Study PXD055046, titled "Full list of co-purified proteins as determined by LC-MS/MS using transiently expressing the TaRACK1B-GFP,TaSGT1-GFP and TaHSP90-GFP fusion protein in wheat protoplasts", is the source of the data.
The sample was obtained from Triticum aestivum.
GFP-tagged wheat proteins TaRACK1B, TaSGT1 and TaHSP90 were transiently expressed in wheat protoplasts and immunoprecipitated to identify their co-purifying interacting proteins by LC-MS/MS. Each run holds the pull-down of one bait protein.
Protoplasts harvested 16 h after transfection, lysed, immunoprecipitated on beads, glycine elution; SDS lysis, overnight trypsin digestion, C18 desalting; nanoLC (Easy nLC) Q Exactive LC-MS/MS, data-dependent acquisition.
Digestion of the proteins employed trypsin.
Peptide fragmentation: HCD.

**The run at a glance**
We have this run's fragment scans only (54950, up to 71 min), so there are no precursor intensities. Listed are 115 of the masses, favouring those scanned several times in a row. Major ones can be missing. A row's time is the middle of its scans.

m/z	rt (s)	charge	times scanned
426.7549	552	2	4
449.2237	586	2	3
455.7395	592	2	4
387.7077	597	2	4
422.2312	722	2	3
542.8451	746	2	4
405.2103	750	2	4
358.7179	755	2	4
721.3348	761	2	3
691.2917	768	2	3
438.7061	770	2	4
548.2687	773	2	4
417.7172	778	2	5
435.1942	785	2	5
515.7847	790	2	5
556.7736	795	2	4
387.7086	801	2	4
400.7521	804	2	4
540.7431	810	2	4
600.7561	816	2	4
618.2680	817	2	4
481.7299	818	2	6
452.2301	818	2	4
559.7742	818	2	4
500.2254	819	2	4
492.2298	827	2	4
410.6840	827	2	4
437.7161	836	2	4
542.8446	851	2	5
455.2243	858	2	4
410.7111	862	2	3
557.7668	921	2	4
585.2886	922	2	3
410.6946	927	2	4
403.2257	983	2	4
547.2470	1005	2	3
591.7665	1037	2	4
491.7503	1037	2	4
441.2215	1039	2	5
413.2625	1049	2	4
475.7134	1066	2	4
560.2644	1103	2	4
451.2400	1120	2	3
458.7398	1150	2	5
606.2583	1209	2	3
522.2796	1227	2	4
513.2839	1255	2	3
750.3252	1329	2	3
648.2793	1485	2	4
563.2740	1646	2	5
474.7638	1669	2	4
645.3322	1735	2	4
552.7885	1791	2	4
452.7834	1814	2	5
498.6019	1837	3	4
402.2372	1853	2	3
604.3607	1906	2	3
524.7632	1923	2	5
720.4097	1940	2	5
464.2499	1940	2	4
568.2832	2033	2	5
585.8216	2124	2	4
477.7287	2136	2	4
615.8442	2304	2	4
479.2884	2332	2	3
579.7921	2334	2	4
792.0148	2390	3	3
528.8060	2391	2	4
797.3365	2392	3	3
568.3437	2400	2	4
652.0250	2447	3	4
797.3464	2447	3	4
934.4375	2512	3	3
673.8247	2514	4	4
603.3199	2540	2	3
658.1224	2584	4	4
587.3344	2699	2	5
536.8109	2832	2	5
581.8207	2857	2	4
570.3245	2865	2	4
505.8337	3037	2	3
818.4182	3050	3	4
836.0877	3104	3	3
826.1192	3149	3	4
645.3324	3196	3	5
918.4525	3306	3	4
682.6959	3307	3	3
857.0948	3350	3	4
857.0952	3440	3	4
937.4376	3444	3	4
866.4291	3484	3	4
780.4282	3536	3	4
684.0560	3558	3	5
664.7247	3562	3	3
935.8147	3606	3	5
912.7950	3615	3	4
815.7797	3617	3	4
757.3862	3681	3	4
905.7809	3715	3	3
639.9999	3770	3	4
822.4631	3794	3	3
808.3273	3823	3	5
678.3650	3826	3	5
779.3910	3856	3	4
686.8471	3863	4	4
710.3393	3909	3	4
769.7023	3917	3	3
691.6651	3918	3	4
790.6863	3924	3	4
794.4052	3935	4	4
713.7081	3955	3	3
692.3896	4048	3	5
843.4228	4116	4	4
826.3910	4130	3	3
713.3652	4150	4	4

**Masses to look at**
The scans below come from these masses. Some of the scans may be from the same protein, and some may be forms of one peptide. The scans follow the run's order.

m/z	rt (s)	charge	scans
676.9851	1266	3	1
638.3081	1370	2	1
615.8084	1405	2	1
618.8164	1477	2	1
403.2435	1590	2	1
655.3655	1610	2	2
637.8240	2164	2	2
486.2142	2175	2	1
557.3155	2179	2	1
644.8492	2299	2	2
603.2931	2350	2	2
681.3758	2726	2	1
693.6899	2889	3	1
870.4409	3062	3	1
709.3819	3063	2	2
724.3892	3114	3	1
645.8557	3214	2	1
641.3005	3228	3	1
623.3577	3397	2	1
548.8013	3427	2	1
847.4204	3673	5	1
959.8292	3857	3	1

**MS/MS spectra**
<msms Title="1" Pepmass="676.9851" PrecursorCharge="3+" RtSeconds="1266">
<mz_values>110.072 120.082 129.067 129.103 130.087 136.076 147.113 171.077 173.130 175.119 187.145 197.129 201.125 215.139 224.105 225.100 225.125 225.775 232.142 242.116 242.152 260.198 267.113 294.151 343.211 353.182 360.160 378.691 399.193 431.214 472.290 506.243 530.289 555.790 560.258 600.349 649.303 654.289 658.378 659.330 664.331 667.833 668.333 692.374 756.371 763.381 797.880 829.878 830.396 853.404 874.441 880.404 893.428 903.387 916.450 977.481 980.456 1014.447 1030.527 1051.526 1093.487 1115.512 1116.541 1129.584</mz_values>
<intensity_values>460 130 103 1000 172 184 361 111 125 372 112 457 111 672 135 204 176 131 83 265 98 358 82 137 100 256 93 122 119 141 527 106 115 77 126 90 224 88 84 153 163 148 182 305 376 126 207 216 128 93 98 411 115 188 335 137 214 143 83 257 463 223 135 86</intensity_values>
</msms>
Likeliest peptide: unassigned

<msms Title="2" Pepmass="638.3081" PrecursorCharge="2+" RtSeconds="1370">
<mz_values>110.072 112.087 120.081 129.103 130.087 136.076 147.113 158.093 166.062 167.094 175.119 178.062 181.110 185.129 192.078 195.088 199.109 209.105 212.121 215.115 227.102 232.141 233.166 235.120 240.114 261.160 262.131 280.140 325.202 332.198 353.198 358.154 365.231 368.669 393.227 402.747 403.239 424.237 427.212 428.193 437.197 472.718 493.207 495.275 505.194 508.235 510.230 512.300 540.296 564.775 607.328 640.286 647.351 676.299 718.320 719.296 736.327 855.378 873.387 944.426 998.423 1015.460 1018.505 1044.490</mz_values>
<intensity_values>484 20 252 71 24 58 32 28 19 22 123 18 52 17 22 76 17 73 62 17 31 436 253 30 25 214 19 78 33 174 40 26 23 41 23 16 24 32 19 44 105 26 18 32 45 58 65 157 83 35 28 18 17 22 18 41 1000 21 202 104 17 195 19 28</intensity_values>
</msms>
Likeliest peptide: FLAAHPEYDGR, probability 0.99
Peak identities: y6 at 736.327 | Imm-H at 110.072 | y2 at 232.141 | a2 at 233.166 | Imm-F at 120.081 | b2 at 261.160 | y7 at 873.387 | y9 at 1015.460 | b3 at 332.198 | a5 at 512.300 | y1 at 175.119 | y7++ at 437.197 | y8 at 944.426 | b5 at 540.296 | internal-AAH at 280.140 | internal-AH at 209.105 | y4 at 510.230 | y9++ at 508.235 | Imm-Y at 136.076 | internal-AH-CO at 181.110 | internal-PEYD at 505.194 | y7-H2O++ at 428.193 | y6-NH3 at 719.296 | y6++ at 368.669 | y10++ at 564.775 | internal-PE at 227.102 | internal-HP at 235.120 | y1-NH3 at 158.093 | b9 at 1044.490 | y8++ at 472.718 | b4 at 403.239 | internal-LAAH at 393.227 | y7-H2O at 855.378 | Imm-R-NH3 at 112.087 | y4-NH3 at 493.207 | y6-H2O at 718.320 | y2-NH3 at 215.115 | internal-LA at 185.129 | internal-PE-CO at 199.109

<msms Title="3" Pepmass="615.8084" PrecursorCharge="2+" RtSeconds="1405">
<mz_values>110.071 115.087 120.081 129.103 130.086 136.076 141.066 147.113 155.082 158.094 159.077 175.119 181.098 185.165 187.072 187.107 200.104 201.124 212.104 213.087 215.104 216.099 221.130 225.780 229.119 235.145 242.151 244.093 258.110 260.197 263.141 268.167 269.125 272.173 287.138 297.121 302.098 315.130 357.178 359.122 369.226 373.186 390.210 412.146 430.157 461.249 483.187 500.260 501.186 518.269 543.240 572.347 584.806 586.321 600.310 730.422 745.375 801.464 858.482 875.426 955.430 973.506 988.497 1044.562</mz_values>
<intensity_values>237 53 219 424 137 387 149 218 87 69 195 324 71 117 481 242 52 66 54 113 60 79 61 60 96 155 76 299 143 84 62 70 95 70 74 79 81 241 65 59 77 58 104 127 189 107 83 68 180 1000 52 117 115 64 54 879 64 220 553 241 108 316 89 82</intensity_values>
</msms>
Likeliest peptide: ADADGAIVGASGAR, probability 0.99
Peak identities: y6 at 518.269 | y8 at 730.422 | y10 at 858.482 | b2 at 187.072 | y1 at 175.119 | y11 at 973.506 | internal-ADG at 244.093 | internal-ADGA at 315.130 | y9 at 801.464 | a2 at 159.077 | b5 at 430.157 | b3 at 258.110 | b5-H2O at 412.146 | y5 at 461.249 | y4 at 390.210 | b6-H2O at 483.187 | y12 at 1044.562 | internal-DAD at 302.098 | internal-GAS at 216.099 | internal-GAI at 242.151 | internal-ASGA at 287.138 | y1-NH3 at 158.094 | y6-H2O at 500.260 | internal-DGAI at 357.178 | internal-DADG at 359.122 | y4-NH3 at 373.186 | y7-NH3 at 600.310

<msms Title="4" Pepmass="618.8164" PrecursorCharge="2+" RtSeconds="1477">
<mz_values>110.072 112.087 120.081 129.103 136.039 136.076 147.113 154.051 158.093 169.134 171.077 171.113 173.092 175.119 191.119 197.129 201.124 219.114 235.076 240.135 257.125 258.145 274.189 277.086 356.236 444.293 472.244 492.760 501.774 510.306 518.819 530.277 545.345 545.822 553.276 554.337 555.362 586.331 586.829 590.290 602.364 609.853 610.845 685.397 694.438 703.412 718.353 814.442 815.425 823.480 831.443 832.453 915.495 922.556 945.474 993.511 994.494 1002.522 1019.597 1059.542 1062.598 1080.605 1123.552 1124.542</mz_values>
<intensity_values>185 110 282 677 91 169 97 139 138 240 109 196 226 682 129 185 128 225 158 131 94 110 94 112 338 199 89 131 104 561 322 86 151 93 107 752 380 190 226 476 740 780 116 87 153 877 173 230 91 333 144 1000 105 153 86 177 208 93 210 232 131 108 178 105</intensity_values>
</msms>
Likeliest peptide: LGSM(ox)ETGTGLVR, probability 0.99
Peak identities: y8 at 832.453 | y7 at 703.412 | y6 at 602.364 | y1 at 175.119 | y11-CH4SO at 1059.542 | y8-H2O at 814.442 | y4 at 444.293 | b2 at 171.113 | y11 at 1123.552 | y5 at 545.345 | y1-NH3 at 158.093 | b3-H2O at 240.135 | b3 at 258.145 | Imm-R-NH3 at 112.087 | y11-H2O++ at 553.276 | y9-CH4SO at 915.495 | y2 at 274.189 | y10-CH4SO at 1002.522 | y8-NH3 at 815.425 | y7-H2O at 685.397

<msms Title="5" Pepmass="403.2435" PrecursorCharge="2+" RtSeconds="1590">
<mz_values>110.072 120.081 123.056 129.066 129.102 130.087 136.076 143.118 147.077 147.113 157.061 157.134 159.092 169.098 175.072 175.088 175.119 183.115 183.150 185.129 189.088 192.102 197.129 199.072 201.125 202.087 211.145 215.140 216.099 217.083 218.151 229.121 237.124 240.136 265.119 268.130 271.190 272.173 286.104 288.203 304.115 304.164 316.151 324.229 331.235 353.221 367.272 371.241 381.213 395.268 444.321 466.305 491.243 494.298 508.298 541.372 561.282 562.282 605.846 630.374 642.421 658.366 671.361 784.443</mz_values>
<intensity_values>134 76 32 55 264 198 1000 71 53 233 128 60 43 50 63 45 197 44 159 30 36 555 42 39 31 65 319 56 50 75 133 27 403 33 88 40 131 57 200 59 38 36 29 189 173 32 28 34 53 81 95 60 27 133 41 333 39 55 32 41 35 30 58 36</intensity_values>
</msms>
Likeliest peptide: YTPLLAK, probability 0.99
Peak identities: Imm-Y at 136.076 | a2 at 237.124 | y5 at 541.372 | internal-PL at 211.145 | y1-H2O at 129.102 | y1 at 147.113 | y1-NH3 at 130.087 | internal-PLL at 324.229 | y3 at 331.235 | internal-PL-CO at 183.150 | y2 at 218.151 | y5++ at 271.190 | y4 at 444.321 | b2 at 265.119 | internal-PLLA at 395.268 | internal-LA-CO at 157.134 | y6 at 642.421 | y2-NH3 at 201.125 | internal-LA at 185.129

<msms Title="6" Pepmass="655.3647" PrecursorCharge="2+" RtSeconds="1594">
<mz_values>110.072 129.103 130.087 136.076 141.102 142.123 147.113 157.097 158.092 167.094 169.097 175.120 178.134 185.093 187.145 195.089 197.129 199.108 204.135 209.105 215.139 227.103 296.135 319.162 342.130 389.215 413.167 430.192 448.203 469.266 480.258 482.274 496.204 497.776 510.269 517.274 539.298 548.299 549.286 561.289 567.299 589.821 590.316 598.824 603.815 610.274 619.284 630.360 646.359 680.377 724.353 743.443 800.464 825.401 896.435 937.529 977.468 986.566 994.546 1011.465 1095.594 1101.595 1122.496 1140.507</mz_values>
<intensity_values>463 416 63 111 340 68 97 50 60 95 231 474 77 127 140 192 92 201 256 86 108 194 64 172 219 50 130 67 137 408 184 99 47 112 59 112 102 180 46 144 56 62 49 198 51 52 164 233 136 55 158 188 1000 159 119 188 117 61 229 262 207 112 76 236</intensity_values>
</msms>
Likeliest peptide: LTTGHGLLQVDR, probability 0.99
Peak identities: y7 at 800.464 | y1 at 175.120 | Imm-H at 110.072 | y8++ at 469.266 | y5 at 630.360 | y9 at 994.546 | y10 at 1095.594 | y11++ at 598.824 | internal-GH at 195.089 | y6 at 743.443 | y8 at 937.529 | y10++ at 548.299 | a2 at 187.145 | prec-H2O++ at 646.359 | y4 at 517.274 | y9++ at 497.776 | b2 at 215.139 | y10-H2O++ at 539.298 | a5 at 482.274 | internal-GH-CO at 167.094 | b2-H2O at 197.129 | internal-TGH at 296.135 | y11-H2O++ at 589.821 | y1-NH3 at 158.092 | b5 at 510.269 | b7 at 680.377 | y3 at 389.215 | y11-NH3++ at 590.316
Another precursor seems to contribute: APEDATYLEDGK (2+, m/z 654.80): y1 at 147.113 | b2 at 169.097 | y2 at 204.135 | y3 at 319.162 | b4 at 413.167 | y4 at 448.203 | y5 at 561.289 | y6 at 724.353 | y7 at 825.401 | y8 at 896.435 | y9 at 1011.465 | y10 at 1140.507

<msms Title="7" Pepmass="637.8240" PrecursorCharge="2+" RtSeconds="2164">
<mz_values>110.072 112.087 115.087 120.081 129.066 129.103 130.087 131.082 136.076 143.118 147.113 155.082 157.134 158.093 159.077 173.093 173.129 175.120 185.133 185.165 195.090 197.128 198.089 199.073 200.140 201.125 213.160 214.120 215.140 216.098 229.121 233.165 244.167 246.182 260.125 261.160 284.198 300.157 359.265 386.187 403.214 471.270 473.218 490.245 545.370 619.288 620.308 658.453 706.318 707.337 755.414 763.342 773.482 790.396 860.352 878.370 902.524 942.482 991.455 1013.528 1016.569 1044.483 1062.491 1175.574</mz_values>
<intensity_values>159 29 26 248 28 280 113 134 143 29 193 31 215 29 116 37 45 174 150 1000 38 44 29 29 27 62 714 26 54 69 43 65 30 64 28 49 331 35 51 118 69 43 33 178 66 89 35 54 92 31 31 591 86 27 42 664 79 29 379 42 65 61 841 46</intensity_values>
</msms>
Likeliest peptide: VIALDGSESPMR, probability 0.99
Peak identities: a2 at 185.165 | y10 at 1062.491 | b2 at 213.160 | y8 at 878.370 | y7 at 763.342 | y9 at 991.455 | b3 at 284.198 | y4 at 490.245 | y1 at 175.120 | y3-NH3 at 386.187 | y6 at 706.318 | y5 at 619.288 | y3 at 403.214 | y10-H2O at 1044.483 | y11 at 1175.574 | y8-H2O at 860.352 | internal-ALD at 300.157 | y4-NH3 at 473.218 | y1-NH3 at 158.093 | Imm-R-NH3 at 112.087

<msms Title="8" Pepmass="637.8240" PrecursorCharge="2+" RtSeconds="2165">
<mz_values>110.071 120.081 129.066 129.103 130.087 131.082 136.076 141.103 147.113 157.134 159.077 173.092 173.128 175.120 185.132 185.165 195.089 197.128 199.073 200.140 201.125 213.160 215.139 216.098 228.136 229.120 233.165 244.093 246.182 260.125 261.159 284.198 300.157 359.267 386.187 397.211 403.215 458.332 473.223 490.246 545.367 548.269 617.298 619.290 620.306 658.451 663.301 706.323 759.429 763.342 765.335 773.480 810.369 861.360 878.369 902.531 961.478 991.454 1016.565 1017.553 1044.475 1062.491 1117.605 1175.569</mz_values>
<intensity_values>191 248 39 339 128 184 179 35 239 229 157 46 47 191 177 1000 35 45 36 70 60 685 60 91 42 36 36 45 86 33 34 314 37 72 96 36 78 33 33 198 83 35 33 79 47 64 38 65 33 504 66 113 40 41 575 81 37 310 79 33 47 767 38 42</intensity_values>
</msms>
The same precursor as scan 7 and at about the same time. Shared peaks include scan 7's y4, y5, y6, y7, y8, y9, y10 and y11.
Likeliest peptide: VIALDGSESPMR, probability 0.99
Peak identities: a2 at 185.165 | y10 at 1062.491 | b2 at 213.160 | y8 at 878.369 | y7 at 763.342 | b3 at 284.198 | y9 at 991.454 | y4 at 490.246 | y1 at 175.120 | y3-NH3 at 386.187 | y5 at 619.290 | y3 at 403.215 | y6 at 706.323 | internal-LD-CO at 201.125 | y10-H2O at 1044.475 | y11 at 1175.569 | internal-ALD at 300.157 | internal-LD at 229.120 | y4-NH3 at 473.223

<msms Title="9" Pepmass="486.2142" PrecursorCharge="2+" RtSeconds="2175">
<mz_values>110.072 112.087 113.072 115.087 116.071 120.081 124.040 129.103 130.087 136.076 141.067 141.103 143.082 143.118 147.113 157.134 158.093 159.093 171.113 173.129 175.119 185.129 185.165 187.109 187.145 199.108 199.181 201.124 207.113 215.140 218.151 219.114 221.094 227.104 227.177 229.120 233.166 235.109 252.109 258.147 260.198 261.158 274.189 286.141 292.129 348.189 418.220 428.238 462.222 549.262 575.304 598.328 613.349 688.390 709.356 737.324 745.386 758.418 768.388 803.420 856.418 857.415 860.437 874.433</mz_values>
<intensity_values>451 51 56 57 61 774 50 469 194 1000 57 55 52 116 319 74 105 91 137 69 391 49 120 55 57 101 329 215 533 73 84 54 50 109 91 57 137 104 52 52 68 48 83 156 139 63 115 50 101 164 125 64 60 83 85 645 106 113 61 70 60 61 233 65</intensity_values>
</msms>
Likeliest peptide: AYGMMGWR, probability 0.95
Peak identities: Imm-Y at 136.076 | y6 at 737.324 | a2 at 207.113 | y1 at 175.119 | y4 at 549.262 | b3 at 292.129 | y3 at 418.220 | y1-NH3 at 158.093 | b2 at 235.109 | Imm-W at 159.093 | Imm-R-NH3 at 112.087

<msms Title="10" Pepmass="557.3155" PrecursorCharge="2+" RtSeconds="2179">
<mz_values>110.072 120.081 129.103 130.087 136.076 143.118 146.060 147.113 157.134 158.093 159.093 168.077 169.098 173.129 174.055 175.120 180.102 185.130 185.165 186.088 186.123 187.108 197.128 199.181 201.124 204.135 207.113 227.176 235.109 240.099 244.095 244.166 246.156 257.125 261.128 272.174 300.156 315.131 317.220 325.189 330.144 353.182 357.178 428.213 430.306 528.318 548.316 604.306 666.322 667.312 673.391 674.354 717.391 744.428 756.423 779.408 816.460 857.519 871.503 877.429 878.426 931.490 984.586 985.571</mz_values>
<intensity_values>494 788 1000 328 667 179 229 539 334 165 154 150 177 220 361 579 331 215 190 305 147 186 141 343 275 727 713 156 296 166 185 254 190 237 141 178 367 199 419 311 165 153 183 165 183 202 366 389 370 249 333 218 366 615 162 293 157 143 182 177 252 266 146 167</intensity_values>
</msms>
Likeliest peptide: QGALANELLGK, probability 0.99
Peak identities: y1-H2O at 129.103 | y2 at 204.135 | y7 at 744.428 | y1 at 147.113 | y3 at 317.220 | b7-H2O at 666.322 | prec-H2O++ at 548.316 | y6 at 673.391 | y1-NH3 at 130.087 | b2 at 186.088 | b8-H2O at 779.408 | b7-NH3 at 667.312 | b3 at 257.125 | internal-ANE at 315.131 | y2-NH3 at 187.108 | internal-NEL at 357.178 | y4 at 430.306 | y10 at 985.571 | b3-NH3 at 240.099 | internal-LANE at 428.213 | a2 at 158.093 | b4-NH3 at 353.182 | b2-H2O at 168.077 | y2-H2O at 186.123 | y8 at 857.519

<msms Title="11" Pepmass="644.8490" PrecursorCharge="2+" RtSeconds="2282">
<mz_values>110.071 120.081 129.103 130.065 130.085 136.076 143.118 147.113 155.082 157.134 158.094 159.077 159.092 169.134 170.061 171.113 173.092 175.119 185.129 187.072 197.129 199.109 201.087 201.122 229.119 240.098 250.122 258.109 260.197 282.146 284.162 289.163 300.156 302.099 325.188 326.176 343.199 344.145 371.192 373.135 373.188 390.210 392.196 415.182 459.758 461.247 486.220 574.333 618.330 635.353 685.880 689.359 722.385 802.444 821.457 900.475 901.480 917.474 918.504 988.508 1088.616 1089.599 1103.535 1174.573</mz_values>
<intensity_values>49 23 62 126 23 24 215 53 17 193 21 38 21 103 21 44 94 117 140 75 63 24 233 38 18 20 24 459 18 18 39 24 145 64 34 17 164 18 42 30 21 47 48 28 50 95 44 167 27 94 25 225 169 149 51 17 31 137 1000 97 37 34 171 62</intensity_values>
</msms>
Likeliest peptide: AEGIPVSPYTVR, probability 0.99
Peak identities: y8 at 918.504 | b3 at 258.109 | b2 at 201.087 | internal-GI-CO at 143.118 | y6 at 722.385 | a4 at 343.199 | internal-EGI at 300.156 | y1 at 175.119 | internal-PV-CO at 169.134 | y5 at 635.353 | a2 at 173.092 | internal-EG at 187.072 | internal-PV at 197.129 | y7 at 821.457 | y8++ at 459.758 | internal-GI at 171.113 | b4 at 371.192 | internal-PVS at 284.162 | internal-TV at 201.122 | internal-EG-CO at 159.077 | y10 at 1088.616 | y8-NH3 at 901.480 | y5-NH3 at 618.330 | Imm-Y at 136.076 | y1-NH3 at 158.094 | b3-H2O at 240.098 | internal-EGI-H2O at 282.146

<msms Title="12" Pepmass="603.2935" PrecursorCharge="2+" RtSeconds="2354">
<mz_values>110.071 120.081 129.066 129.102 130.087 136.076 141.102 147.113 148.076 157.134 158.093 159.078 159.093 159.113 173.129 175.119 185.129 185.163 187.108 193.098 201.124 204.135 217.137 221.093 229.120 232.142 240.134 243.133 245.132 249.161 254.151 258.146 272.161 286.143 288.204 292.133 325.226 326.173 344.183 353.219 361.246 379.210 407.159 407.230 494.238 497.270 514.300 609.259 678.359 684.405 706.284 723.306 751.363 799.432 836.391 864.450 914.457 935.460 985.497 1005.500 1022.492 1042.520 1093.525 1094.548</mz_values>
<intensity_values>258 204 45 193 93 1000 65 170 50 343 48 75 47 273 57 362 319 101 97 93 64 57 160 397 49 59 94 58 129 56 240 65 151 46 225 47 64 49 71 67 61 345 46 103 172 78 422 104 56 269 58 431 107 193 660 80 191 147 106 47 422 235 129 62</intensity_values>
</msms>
Likeliest peptide: YGADDGLPELR, probability 0.99
Peak identities: Imm-Y at 136.076 | y4 at 514.300 | b2 at 221.093 | y1 at 175.119 | y6 at 684.405 | y10 at 1042.520 | y2 at 288.204 | y7 at 799.432 | y8 at 914.457 | y9 at 985.497 | a2 at 193.098 | y4-NH3 at 497.270 | y1-NH3 at 158.093 | b3 at 292.133 | internal-DGL at 286.143 | b4 at 407.159

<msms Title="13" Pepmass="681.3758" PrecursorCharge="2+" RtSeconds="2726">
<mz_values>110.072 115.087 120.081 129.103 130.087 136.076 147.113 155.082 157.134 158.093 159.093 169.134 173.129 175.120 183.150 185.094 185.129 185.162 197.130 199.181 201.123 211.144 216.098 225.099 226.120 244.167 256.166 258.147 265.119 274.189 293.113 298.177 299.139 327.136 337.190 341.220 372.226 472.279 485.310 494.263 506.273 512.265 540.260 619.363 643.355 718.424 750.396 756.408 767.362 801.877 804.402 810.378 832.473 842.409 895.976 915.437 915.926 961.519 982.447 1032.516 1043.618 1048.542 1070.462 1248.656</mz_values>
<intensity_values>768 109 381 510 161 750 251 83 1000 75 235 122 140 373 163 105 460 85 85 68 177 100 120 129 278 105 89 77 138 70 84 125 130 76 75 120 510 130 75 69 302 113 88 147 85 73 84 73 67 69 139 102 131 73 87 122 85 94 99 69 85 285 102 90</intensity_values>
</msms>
Likeliest peptide: ISISENVIPAYR, probability 0.99
Peak identities: Imm-Y at 136.076 | y1 at 175.120 | y4 at 506.273 | y9 at 1048.542 | b2 at 201.123 | y5 at 619.363 | a2 at 173.129 | y7 at 832.473 | b5-H2O at 512.265 | y8 at 961.519 | y11 at 1248.656 | y1-NH3 at 158.093 | y6 at 718.424

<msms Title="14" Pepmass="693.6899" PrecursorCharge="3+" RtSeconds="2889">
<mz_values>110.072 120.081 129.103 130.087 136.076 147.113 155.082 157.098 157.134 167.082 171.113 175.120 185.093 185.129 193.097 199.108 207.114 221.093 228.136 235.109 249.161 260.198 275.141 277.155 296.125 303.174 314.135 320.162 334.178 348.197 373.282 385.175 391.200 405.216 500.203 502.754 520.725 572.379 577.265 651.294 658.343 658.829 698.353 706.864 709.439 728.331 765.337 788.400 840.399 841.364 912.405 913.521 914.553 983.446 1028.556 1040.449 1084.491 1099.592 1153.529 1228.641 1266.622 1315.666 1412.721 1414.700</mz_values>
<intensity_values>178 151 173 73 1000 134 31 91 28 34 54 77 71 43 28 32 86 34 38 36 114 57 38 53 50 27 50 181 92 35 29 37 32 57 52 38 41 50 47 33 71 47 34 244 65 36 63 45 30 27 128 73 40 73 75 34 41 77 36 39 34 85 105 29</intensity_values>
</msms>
Likeliest peptide: VGYIAYPSEADGFHAQLLK, probability 0.99
Peak identities: Imm-Y at 136.076 | y13++ at 706.864 | b3 at 320.162 | Imm-H at 110.072 | a2 at 129.103 | Imm-F at 120.081 | y1 at 147.113 | internal-YI-CO at 249.161 | y13 at 1412.721 | internal-GYI at 334.178 | b2 at 157.098 | internal-AY-CO at 207.114 | y12 at 1315.666 | y10 at 1099.592 | y9 at 1028.556 | y8 at 913.521 | y1-NH3 at 130.087 | y12++ at 658.343 | internal-PS at 185.093 | y6 at 709.439 | internal-GYIA at 405.216 | y2 at 260.198 | internal-YI at 277.155 | internal-PSEAD at 500.203 | internal-PSE at 314.135 | internal-PSE-H2O at 296.125 | y5 at 572.379 | y14++ at 788.400 | internal-IA at 185.129 | y11 at 1228.641 | internal-PSEA at 385.175 | internal-AY at 235.109 | y13-NH3++ at 698.353 | internal-PS-H2O at 167.082 | internal-GY at 221.093 | y3 at 373.282 | internal-GY-CO at 193.097 | internal-IA-CO at 157.134

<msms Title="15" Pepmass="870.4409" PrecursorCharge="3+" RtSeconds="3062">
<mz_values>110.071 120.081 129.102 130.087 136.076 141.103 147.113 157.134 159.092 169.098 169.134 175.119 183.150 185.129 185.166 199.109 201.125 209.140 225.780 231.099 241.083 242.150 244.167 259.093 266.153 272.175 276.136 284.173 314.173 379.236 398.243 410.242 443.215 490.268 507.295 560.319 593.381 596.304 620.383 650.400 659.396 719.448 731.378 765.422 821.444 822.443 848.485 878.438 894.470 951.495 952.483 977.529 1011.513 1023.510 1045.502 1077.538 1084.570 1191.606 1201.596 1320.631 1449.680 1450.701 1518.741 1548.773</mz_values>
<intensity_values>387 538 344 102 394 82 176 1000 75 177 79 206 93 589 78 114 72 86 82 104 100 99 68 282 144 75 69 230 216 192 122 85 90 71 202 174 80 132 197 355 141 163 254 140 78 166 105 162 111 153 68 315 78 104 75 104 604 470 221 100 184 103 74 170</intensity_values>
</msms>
Likeliest peptide: no reliable match

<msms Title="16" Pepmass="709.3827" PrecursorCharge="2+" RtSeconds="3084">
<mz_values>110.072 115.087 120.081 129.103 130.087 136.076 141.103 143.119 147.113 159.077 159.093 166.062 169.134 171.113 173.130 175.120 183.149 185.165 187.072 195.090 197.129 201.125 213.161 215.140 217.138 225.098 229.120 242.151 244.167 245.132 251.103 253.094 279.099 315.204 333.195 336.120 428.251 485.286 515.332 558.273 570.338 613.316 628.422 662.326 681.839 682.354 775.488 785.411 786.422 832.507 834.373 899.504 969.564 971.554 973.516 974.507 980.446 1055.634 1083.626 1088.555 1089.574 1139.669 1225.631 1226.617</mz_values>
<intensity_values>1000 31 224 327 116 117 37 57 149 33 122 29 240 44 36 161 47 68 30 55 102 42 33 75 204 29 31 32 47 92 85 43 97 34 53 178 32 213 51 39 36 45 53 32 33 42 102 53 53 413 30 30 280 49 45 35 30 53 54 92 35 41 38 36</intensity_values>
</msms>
Likeliest peptide: DYGIHGFIVQLR, probability 0.99
Peak identities: Imm-H at 110.072 | y7 at 832.507 | y8 at 969.564 | Imm-F at 120.081 | y8++ at 485.286 | b3 at 336.120 | y1 at 175.120 | Imm-Y at 136.076 | y6 at 775.488 | b2 at 279.099 | a2 at 251.103 | internal-IV-CO at 185.165 | internal-GI-CO at 143.119 | internal-HG at 195.090 | y5 at 628.422 | y4 at 515.332 | b11-H2O++ at 613.316 | internal-GI at 171.113 | y10 at 1139.669 | b11-H2O at 1225.631 | y10++ at 570.338 | b11-NH3 at 1226.617 | internal-IV at 213.161 | internal-QL at 242.151

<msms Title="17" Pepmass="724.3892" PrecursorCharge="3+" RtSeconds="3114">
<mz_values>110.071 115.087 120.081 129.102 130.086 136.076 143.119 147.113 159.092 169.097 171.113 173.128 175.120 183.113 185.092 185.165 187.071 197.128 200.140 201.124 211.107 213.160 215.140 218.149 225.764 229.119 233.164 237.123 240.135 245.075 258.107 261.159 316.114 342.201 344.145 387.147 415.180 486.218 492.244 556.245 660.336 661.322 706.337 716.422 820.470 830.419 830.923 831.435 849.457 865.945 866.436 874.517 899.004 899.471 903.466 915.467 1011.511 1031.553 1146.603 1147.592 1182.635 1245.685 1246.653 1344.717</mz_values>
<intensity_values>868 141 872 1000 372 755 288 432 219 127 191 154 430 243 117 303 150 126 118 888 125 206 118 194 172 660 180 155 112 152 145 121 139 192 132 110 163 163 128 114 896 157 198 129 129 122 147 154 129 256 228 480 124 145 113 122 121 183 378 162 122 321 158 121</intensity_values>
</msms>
Likeliest peptide: EVIVAADEVVDSIDKEQLAK, probability 0.99
Peak identities: y1-H2O at 129.102 | a2 at 201.124 | b2 at 229.119 | y1 at 147.113 | y10 at 1146.603 | y1-NH3 at 130.086 | y11 at 1245.685 | y16++ at 865.945 | y2 at 218.149 | b3 at 342.201 | y9 at 1031.553 | internal-ADEV at 415.180 | y15++ iso1 at 830.923 | internal-AAD at 258.107 | internal-ADE at 316.114 | internal-DEV at 344.145 | y6 at 716.422 | b2-H2O at 211.107 | y15++ at 830.419 | y17++ at 915.467 | y12 at 1344.717 | y2-H2O at 200.140 | internal-AADE at 387.147

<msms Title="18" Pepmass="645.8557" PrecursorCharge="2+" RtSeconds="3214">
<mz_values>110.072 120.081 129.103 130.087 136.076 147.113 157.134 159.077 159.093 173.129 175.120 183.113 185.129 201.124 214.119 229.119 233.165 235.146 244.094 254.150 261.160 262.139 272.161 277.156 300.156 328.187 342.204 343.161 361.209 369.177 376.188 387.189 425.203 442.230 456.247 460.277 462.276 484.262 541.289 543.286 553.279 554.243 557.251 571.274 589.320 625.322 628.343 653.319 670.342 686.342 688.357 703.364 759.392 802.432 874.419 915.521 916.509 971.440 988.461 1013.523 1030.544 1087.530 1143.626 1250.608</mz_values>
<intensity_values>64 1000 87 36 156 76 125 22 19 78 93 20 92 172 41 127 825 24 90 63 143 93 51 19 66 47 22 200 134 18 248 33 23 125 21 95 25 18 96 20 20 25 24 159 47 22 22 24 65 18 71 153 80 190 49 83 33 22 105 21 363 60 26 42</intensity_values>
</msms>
Likeliest peptide: FIDIVNEVVDK, probability 0.90
Peak identities: Imm-F at 120.081 | a2 at 233.165 | y9 at 1030.544 | b3 at 376.188 | internal-VNE at 343.161 | y7 at 802.432 | internal-ID-CO at 201.124 | y6 at 703.364 | b2 at 261.160 | y3 at 361.209 | internal-ID at 229.119 | internal-DIVN at 442.230 | y4 at 460.277 | y2 at 262.139 | internal-NE at 244.094 | y1-H2O at 129.103 | y8 at 915.521 | y1 at 147.113 | y5 at 589.320 | internal-DIV at 328.187 | internal-VN at 214.119 | y1-NH3 at 130.087 | y10 at 1143.626 | internal-IDI at 342.204 | internal-IVNE at 456.247 | y9-NH3 at 1013.523 | y6-NH3 at 686.342
Another precursor seems to contribute: LASLADLYVNDAFGTAHR (3+, m/z 645.33): y1 at 175.120 | b2 at 185.129 | b3 at 272.161 | y4 at 484.262 | y5 at 541.289 | y6 at 688.357 | y7 at 759.392 | y8 at 874.419 | y9 at 988.461 | y10 at 1087.530

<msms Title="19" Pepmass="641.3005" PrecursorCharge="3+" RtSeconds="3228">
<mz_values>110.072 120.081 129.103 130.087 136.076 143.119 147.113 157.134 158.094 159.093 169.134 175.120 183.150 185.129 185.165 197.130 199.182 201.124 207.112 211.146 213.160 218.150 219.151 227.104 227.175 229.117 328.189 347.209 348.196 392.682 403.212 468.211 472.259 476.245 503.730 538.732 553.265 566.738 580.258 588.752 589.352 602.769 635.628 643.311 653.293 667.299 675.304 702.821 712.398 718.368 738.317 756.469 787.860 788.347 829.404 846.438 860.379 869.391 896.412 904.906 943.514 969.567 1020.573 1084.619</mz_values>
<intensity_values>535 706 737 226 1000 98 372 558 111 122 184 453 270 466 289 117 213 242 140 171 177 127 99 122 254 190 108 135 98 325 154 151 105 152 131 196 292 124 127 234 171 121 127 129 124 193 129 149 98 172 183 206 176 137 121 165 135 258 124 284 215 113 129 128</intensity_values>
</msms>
Likeliest peptide: LAYVALDYEQELETAR + a potassium ion in place of a proton (+37.956 Da) (site open), probability 0.45 or LAYVALDYEQEIETAR + a potassium ion in place of a proton (+37.956 Da) (site open), probability 0.45
Peak identities (top candidate): Imm-Y at 136.076 | a2 at 157.134 | b2 at 185.129 | y1 at 175.120 | y15++ at 904.906 | y14++ at 869.391 | y12++ at 738.317 | y13++ at 787.860 | y6 at 718.368 | y7 at 846.438 | y4 at 476.245 | y3 at 347.209 | y14-H2O++ at 860.379 | prec-NH3+++ at 635.628 | y15-NH3++ at 896.412 | y7-NH3 at 829.404 | y1-NH3 at 158.094 | b3 at 348.196

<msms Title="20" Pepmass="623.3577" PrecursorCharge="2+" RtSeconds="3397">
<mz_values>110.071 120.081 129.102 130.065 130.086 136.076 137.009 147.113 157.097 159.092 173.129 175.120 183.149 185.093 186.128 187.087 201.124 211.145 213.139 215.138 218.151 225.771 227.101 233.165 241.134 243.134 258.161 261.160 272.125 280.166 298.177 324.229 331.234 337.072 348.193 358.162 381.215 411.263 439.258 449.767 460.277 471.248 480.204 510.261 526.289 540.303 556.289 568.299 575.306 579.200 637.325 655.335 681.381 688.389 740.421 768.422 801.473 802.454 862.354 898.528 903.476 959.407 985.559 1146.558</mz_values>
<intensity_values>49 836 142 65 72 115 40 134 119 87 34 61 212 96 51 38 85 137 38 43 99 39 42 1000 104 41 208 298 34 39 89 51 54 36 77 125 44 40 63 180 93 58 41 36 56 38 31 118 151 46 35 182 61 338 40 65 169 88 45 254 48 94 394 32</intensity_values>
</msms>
Likeliest peptide: FISPILDEIAK, probability 0.99
Peak identities: a2 at 233.165 | Imm-F at 120.081 | y9 at 985.559 | y6 at 688.389 | b2 at 261.160 | y8 at 898.528 | internal-PI-CO at 183.149 | y8++ at 449.767 | y7 at 801.473 | y5 at 575.306 | y1-H2O at 129.102 | internal-PI at 211.145 | y1 at 147.113 | internal-LDE at 358.162 | internal-PILDE at 568.299 | y2 at 218.151 | internal-SP at 185.093 | y4 at 460.277 | internal-ISP at 298.177 | y2-NH3 at 201.124 | b3 at 348.193 | y1-NH3 at 130.086 | internal-PILD at 439.258 | internal-PILDEI at 681.381 | internal-ILDE at 471.248 | y3 at 331.234 | internal-PIL at 324.229 | internal-EI-CO at 215.138 | internal-EI at 243.134 | internal-ISPI at 411.263 | internal-ISP-H2O at 280.166
Another precursor seems to contribute: VGDATFVSFFR (2+, m/z 623.32): b2 at 157.097 | y1 at 175.120 | b3 at 272.125 | y4 at 556.289 | y7 at 903.476 | y10 at 1146.558

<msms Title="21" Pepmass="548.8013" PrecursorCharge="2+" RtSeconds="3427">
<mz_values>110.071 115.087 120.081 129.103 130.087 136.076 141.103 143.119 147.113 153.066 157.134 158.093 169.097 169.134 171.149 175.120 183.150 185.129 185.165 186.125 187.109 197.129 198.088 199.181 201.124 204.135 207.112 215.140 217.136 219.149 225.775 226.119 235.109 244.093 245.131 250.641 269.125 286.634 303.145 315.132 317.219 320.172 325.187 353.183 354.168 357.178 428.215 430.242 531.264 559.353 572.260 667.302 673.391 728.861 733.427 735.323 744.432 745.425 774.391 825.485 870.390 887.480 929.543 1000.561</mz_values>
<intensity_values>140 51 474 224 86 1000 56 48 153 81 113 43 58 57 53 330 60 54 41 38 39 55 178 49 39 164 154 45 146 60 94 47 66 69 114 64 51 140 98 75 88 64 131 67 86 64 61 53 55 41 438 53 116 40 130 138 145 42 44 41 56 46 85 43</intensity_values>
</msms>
Compared with scan 10, the neutral mass is about 17.03 Da lighter. The peaks in common include that scan's y1, y2, y3, y6 and y7.
Likeliest peptide: (pyro)-QGALANELLGK, probability 0.90
Peak identities: y1-H2O at 129.103 | y2 at 204.135 | y1 at 147.113 | y7 at 744.432 | a4 at 325.187 | y6 at 673.391 | y3 at 317.219 | y1-NH3 at 130.087 | b4 at 353.183 | b7 at 667.302 | y5 at 559.353 | y2-NH3 at 187.109 | y2-H2O at 186.125

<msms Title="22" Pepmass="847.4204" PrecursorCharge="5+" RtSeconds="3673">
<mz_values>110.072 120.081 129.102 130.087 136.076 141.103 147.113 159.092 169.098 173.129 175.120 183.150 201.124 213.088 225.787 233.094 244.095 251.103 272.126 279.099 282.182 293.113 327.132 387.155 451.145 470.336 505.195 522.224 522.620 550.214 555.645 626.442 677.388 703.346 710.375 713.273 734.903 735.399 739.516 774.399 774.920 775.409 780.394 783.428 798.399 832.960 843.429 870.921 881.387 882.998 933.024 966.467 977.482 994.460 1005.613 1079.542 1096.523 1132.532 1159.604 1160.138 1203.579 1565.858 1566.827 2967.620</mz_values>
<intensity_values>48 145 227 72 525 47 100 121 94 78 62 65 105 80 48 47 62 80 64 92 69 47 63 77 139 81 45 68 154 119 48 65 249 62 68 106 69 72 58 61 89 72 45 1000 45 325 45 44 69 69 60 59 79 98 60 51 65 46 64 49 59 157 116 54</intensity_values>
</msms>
Likeliest peptide: YDGDVYPALYEEAWKDPLNETVVPDGYQEHLRPLLK, probability 0.90
Peak identities: y13++ at 783.428 | Imm-Y at 136.076 | y14++ at 832.960 | y11++ at 677.388 | y1-H2O at 129.102 | y13 at 1565.858 | y13+++ at 522.620 | b4 at 451.145 | Imm-W at 159.092 | b5 at 550.214 | b6 at 713.273 | internal-TV at 201.124 | y1 at 147.113 | b9 at 994.460 | internal-PA at 169.098 | b2 at 279.099 | y13-NH3++ at 774.920 | y4 at 470.336 | internal-DP at 213.088 | a2 at 251.103 | internal-TV-CO at 173.129 | internal-DGDV at 387.155 | y12++ iso1 at 735.399 | y1-NH3 at 130.087 | y12++ at 734.903 | internal-PAL at 282.182 | a5 at 522.224 | y5 at 626.442 | internal-GDV at 272.126 | internal-NE at 244.095 | y8 at 1005.613 | y16++ at 933.024 | a9 at 966.467 | y6 at 739.516 | Imm-H at 110.072 | y14+++ at 555.645 | internal-YE at 293.113 | internal-PA-CO at 141.103

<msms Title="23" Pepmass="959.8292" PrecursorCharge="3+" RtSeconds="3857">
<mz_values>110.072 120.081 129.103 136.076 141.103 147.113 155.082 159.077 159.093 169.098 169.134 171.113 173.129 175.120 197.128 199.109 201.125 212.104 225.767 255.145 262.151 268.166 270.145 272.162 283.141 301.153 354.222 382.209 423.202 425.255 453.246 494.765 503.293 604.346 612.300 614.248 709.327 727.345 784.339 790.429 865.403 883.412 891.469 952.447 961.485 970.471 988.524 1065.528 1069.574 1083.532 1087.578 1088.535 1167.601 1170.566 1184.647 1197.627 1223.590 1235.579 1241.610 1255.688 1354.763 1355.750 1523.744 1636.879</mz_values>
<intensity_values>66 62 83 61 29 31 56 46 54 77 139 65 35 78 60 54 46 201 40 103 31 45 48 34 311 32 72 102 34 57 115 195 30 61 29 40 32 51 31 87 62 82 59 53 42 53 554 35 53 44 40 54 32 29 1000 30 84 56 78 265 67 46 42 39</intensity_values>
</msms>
Likeliest peptide: GPTADGDLGVSISAPGGAVAPVPTWTLQSR, probability 0.99
Peak identities: y10 at 1184.647 | y8 at 988.524 | internal-APGG at 283.141 | y11 at 1255.688 | internal-PGG at 212.104 | y8++ at 494.765 | internal-PV-CO at 169.134 | internal-PGGAVA at 453.246 | internal-PGGAV at 382.209 | y6 at 790.429 | b14-H2O at 1223.590 | b10 at 883.412 | y1 at 175.120 | b14 at 1241.610 | internal-AP at 169.098 | y12 at 1354.763 | internal-LG at 171.113 | b10-H2O at 865.403 | y5 at 604.346 | internal-PV at 197.128 | y7 at 891.469 | b2 at 155.082 | Imm-W at 159.093 | internal-PT at 199.109 | b11-H2O at 952.447 | y9-H2O at 1069.574 | internal-PTA at 270.145 | internal-SI at 201.125 | internal-SA at 159.077 | internal-VAP at 268.166 | b12 at 1083.532 | b18 at 1523.744 | b7 at 614.248 | y9 at 1087.578 | y16 at 1636.879 | internal-SI-CO at 173.129 | b12-H2O at 1065.528 | internal-ISA at 272.162 | y10-NH3 at 1167.601 | b8-H2O at 709.327 | b9 at 784.339 | y2 at 262.151 | y4 at 503.293 | internal-AP-CO at 141.103 | b13 at 1170.566

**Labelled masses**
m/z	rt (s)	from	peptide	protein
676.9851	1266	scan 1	unassigned	-
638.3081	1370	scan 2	FLAAHPEYDGR	tripeptidyl-peptidase II (A0A3B6QIX7)
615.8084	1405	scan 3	ADADGAIVGASGAR	tripeptidyl-peptidase II (A0A3B6QIX7)
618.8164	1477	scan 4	LGSM(ox)ETGTGLVR	tripeptidyl-peptidase II (A0A3B6QIX7)
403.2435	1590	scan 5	YTPLLAK	tripeptidyl-peptidase II (A0A3B6QIX7)
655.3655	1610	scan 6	LTTGHGLLQVDR	tripeptidyl-peptidase II (A0A3B6QIX7)
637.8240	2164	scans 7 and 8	VIALDGSESPMR	tripeptidyl-peptidase II (A0A3B6QIX7)
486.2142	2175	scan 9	AYGMMGWR	Aminotransferase class I/classII large domain-containing protein (A0A3B6ECH5)
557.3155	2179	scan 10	QGALANELLGK	Acyl-coenzyme A oxidase (A0A9R1ME11)
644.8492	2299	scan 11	AEGIPVSPYTVR	tripeptidyl-peptidase II (A0A3B6QIX7)
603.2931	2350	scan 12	YGADDGLPELR	Aminotransferase class I/classII large domain-containing protein (A0A3B6ECH5)
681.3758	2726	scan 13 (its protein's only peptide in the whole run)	ISISENVIPAYR	Exocyst subunit Exo70 family protein (A0A9R1EU21) (rests on one peptide)
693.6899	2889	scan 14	VGYIAYPSEADGFHAQLLK	Aminotransferase class I/classII large domain-containing protein (A0A3B6ECH5)
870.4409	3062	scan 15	unassigned	-
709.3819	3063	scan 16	DYGIHGFIVQLR	Acyl-coenzyme A oxidase (A0A9R1ME11)
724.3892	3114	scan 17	EVIVAADEVVDSIDKEQLAK	tripeptidyl-peptidase II (A0A3B6QIX7)
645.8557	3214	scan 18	FIDIVNEVVDK	tripeptidyl-peptidase II (A0A3B6QIX7)
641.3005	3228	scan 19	LAYVALDYEQELETAR with a potassium ion in place of a proton (+37.956 Da); the site is not settled (I or L uncertain)	-
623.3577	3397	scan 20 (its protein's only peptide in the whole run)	FISPILDEIAK	Phloem sap 13 kDa protein 1 (A0A9R1DR70) (rests on one peptide)
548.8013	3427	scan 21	(pyro)-QGALANELLGK	Acyl-coenzyme A oxidase (A0A9R1ME11)
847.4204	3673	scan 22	YDGDVYPALYEEAWKDPLNETVVPDGYQEHLRPLLK	Acyl-coenzyme A oxidase (A0A9R1ME11)
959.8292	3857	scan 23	GPTADGDLGVSISAPGGAVAPVPTWTLQSR	tripeptidyl-peptidase II (A0A3B6QIX7)

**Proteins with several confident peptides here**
- Scans 2, 3, 4, 5, 6, 7, 8, 11, 17, 18 and 23: 10 peptides of tripeptidyl-peptidase II (LOC123145014, A0A3B6QIX7). These scans cover residues 241-251, 299-312, 523-534, 563-573, 636-665, 691-702, 720-731, 995-1006, 1299-1305 and 1325-1344 of its 1491 residues.
- Scans 9, 12 and 14: 3 peptides of Aminotransferase class I/classII large domain-containing protein (LOC123060482, A0A3B6ECH5). These scans cover residues 64-74 and 234-260 of its 394 residues.
- Scans 10, 16, 21 and 22: 3 peptides of Acyl-coenzyme A oxidase (CFC21_106354, A0A9R1ME11). These scans cover residues 203-214, 586-596 and 626-661 of its 669 residues.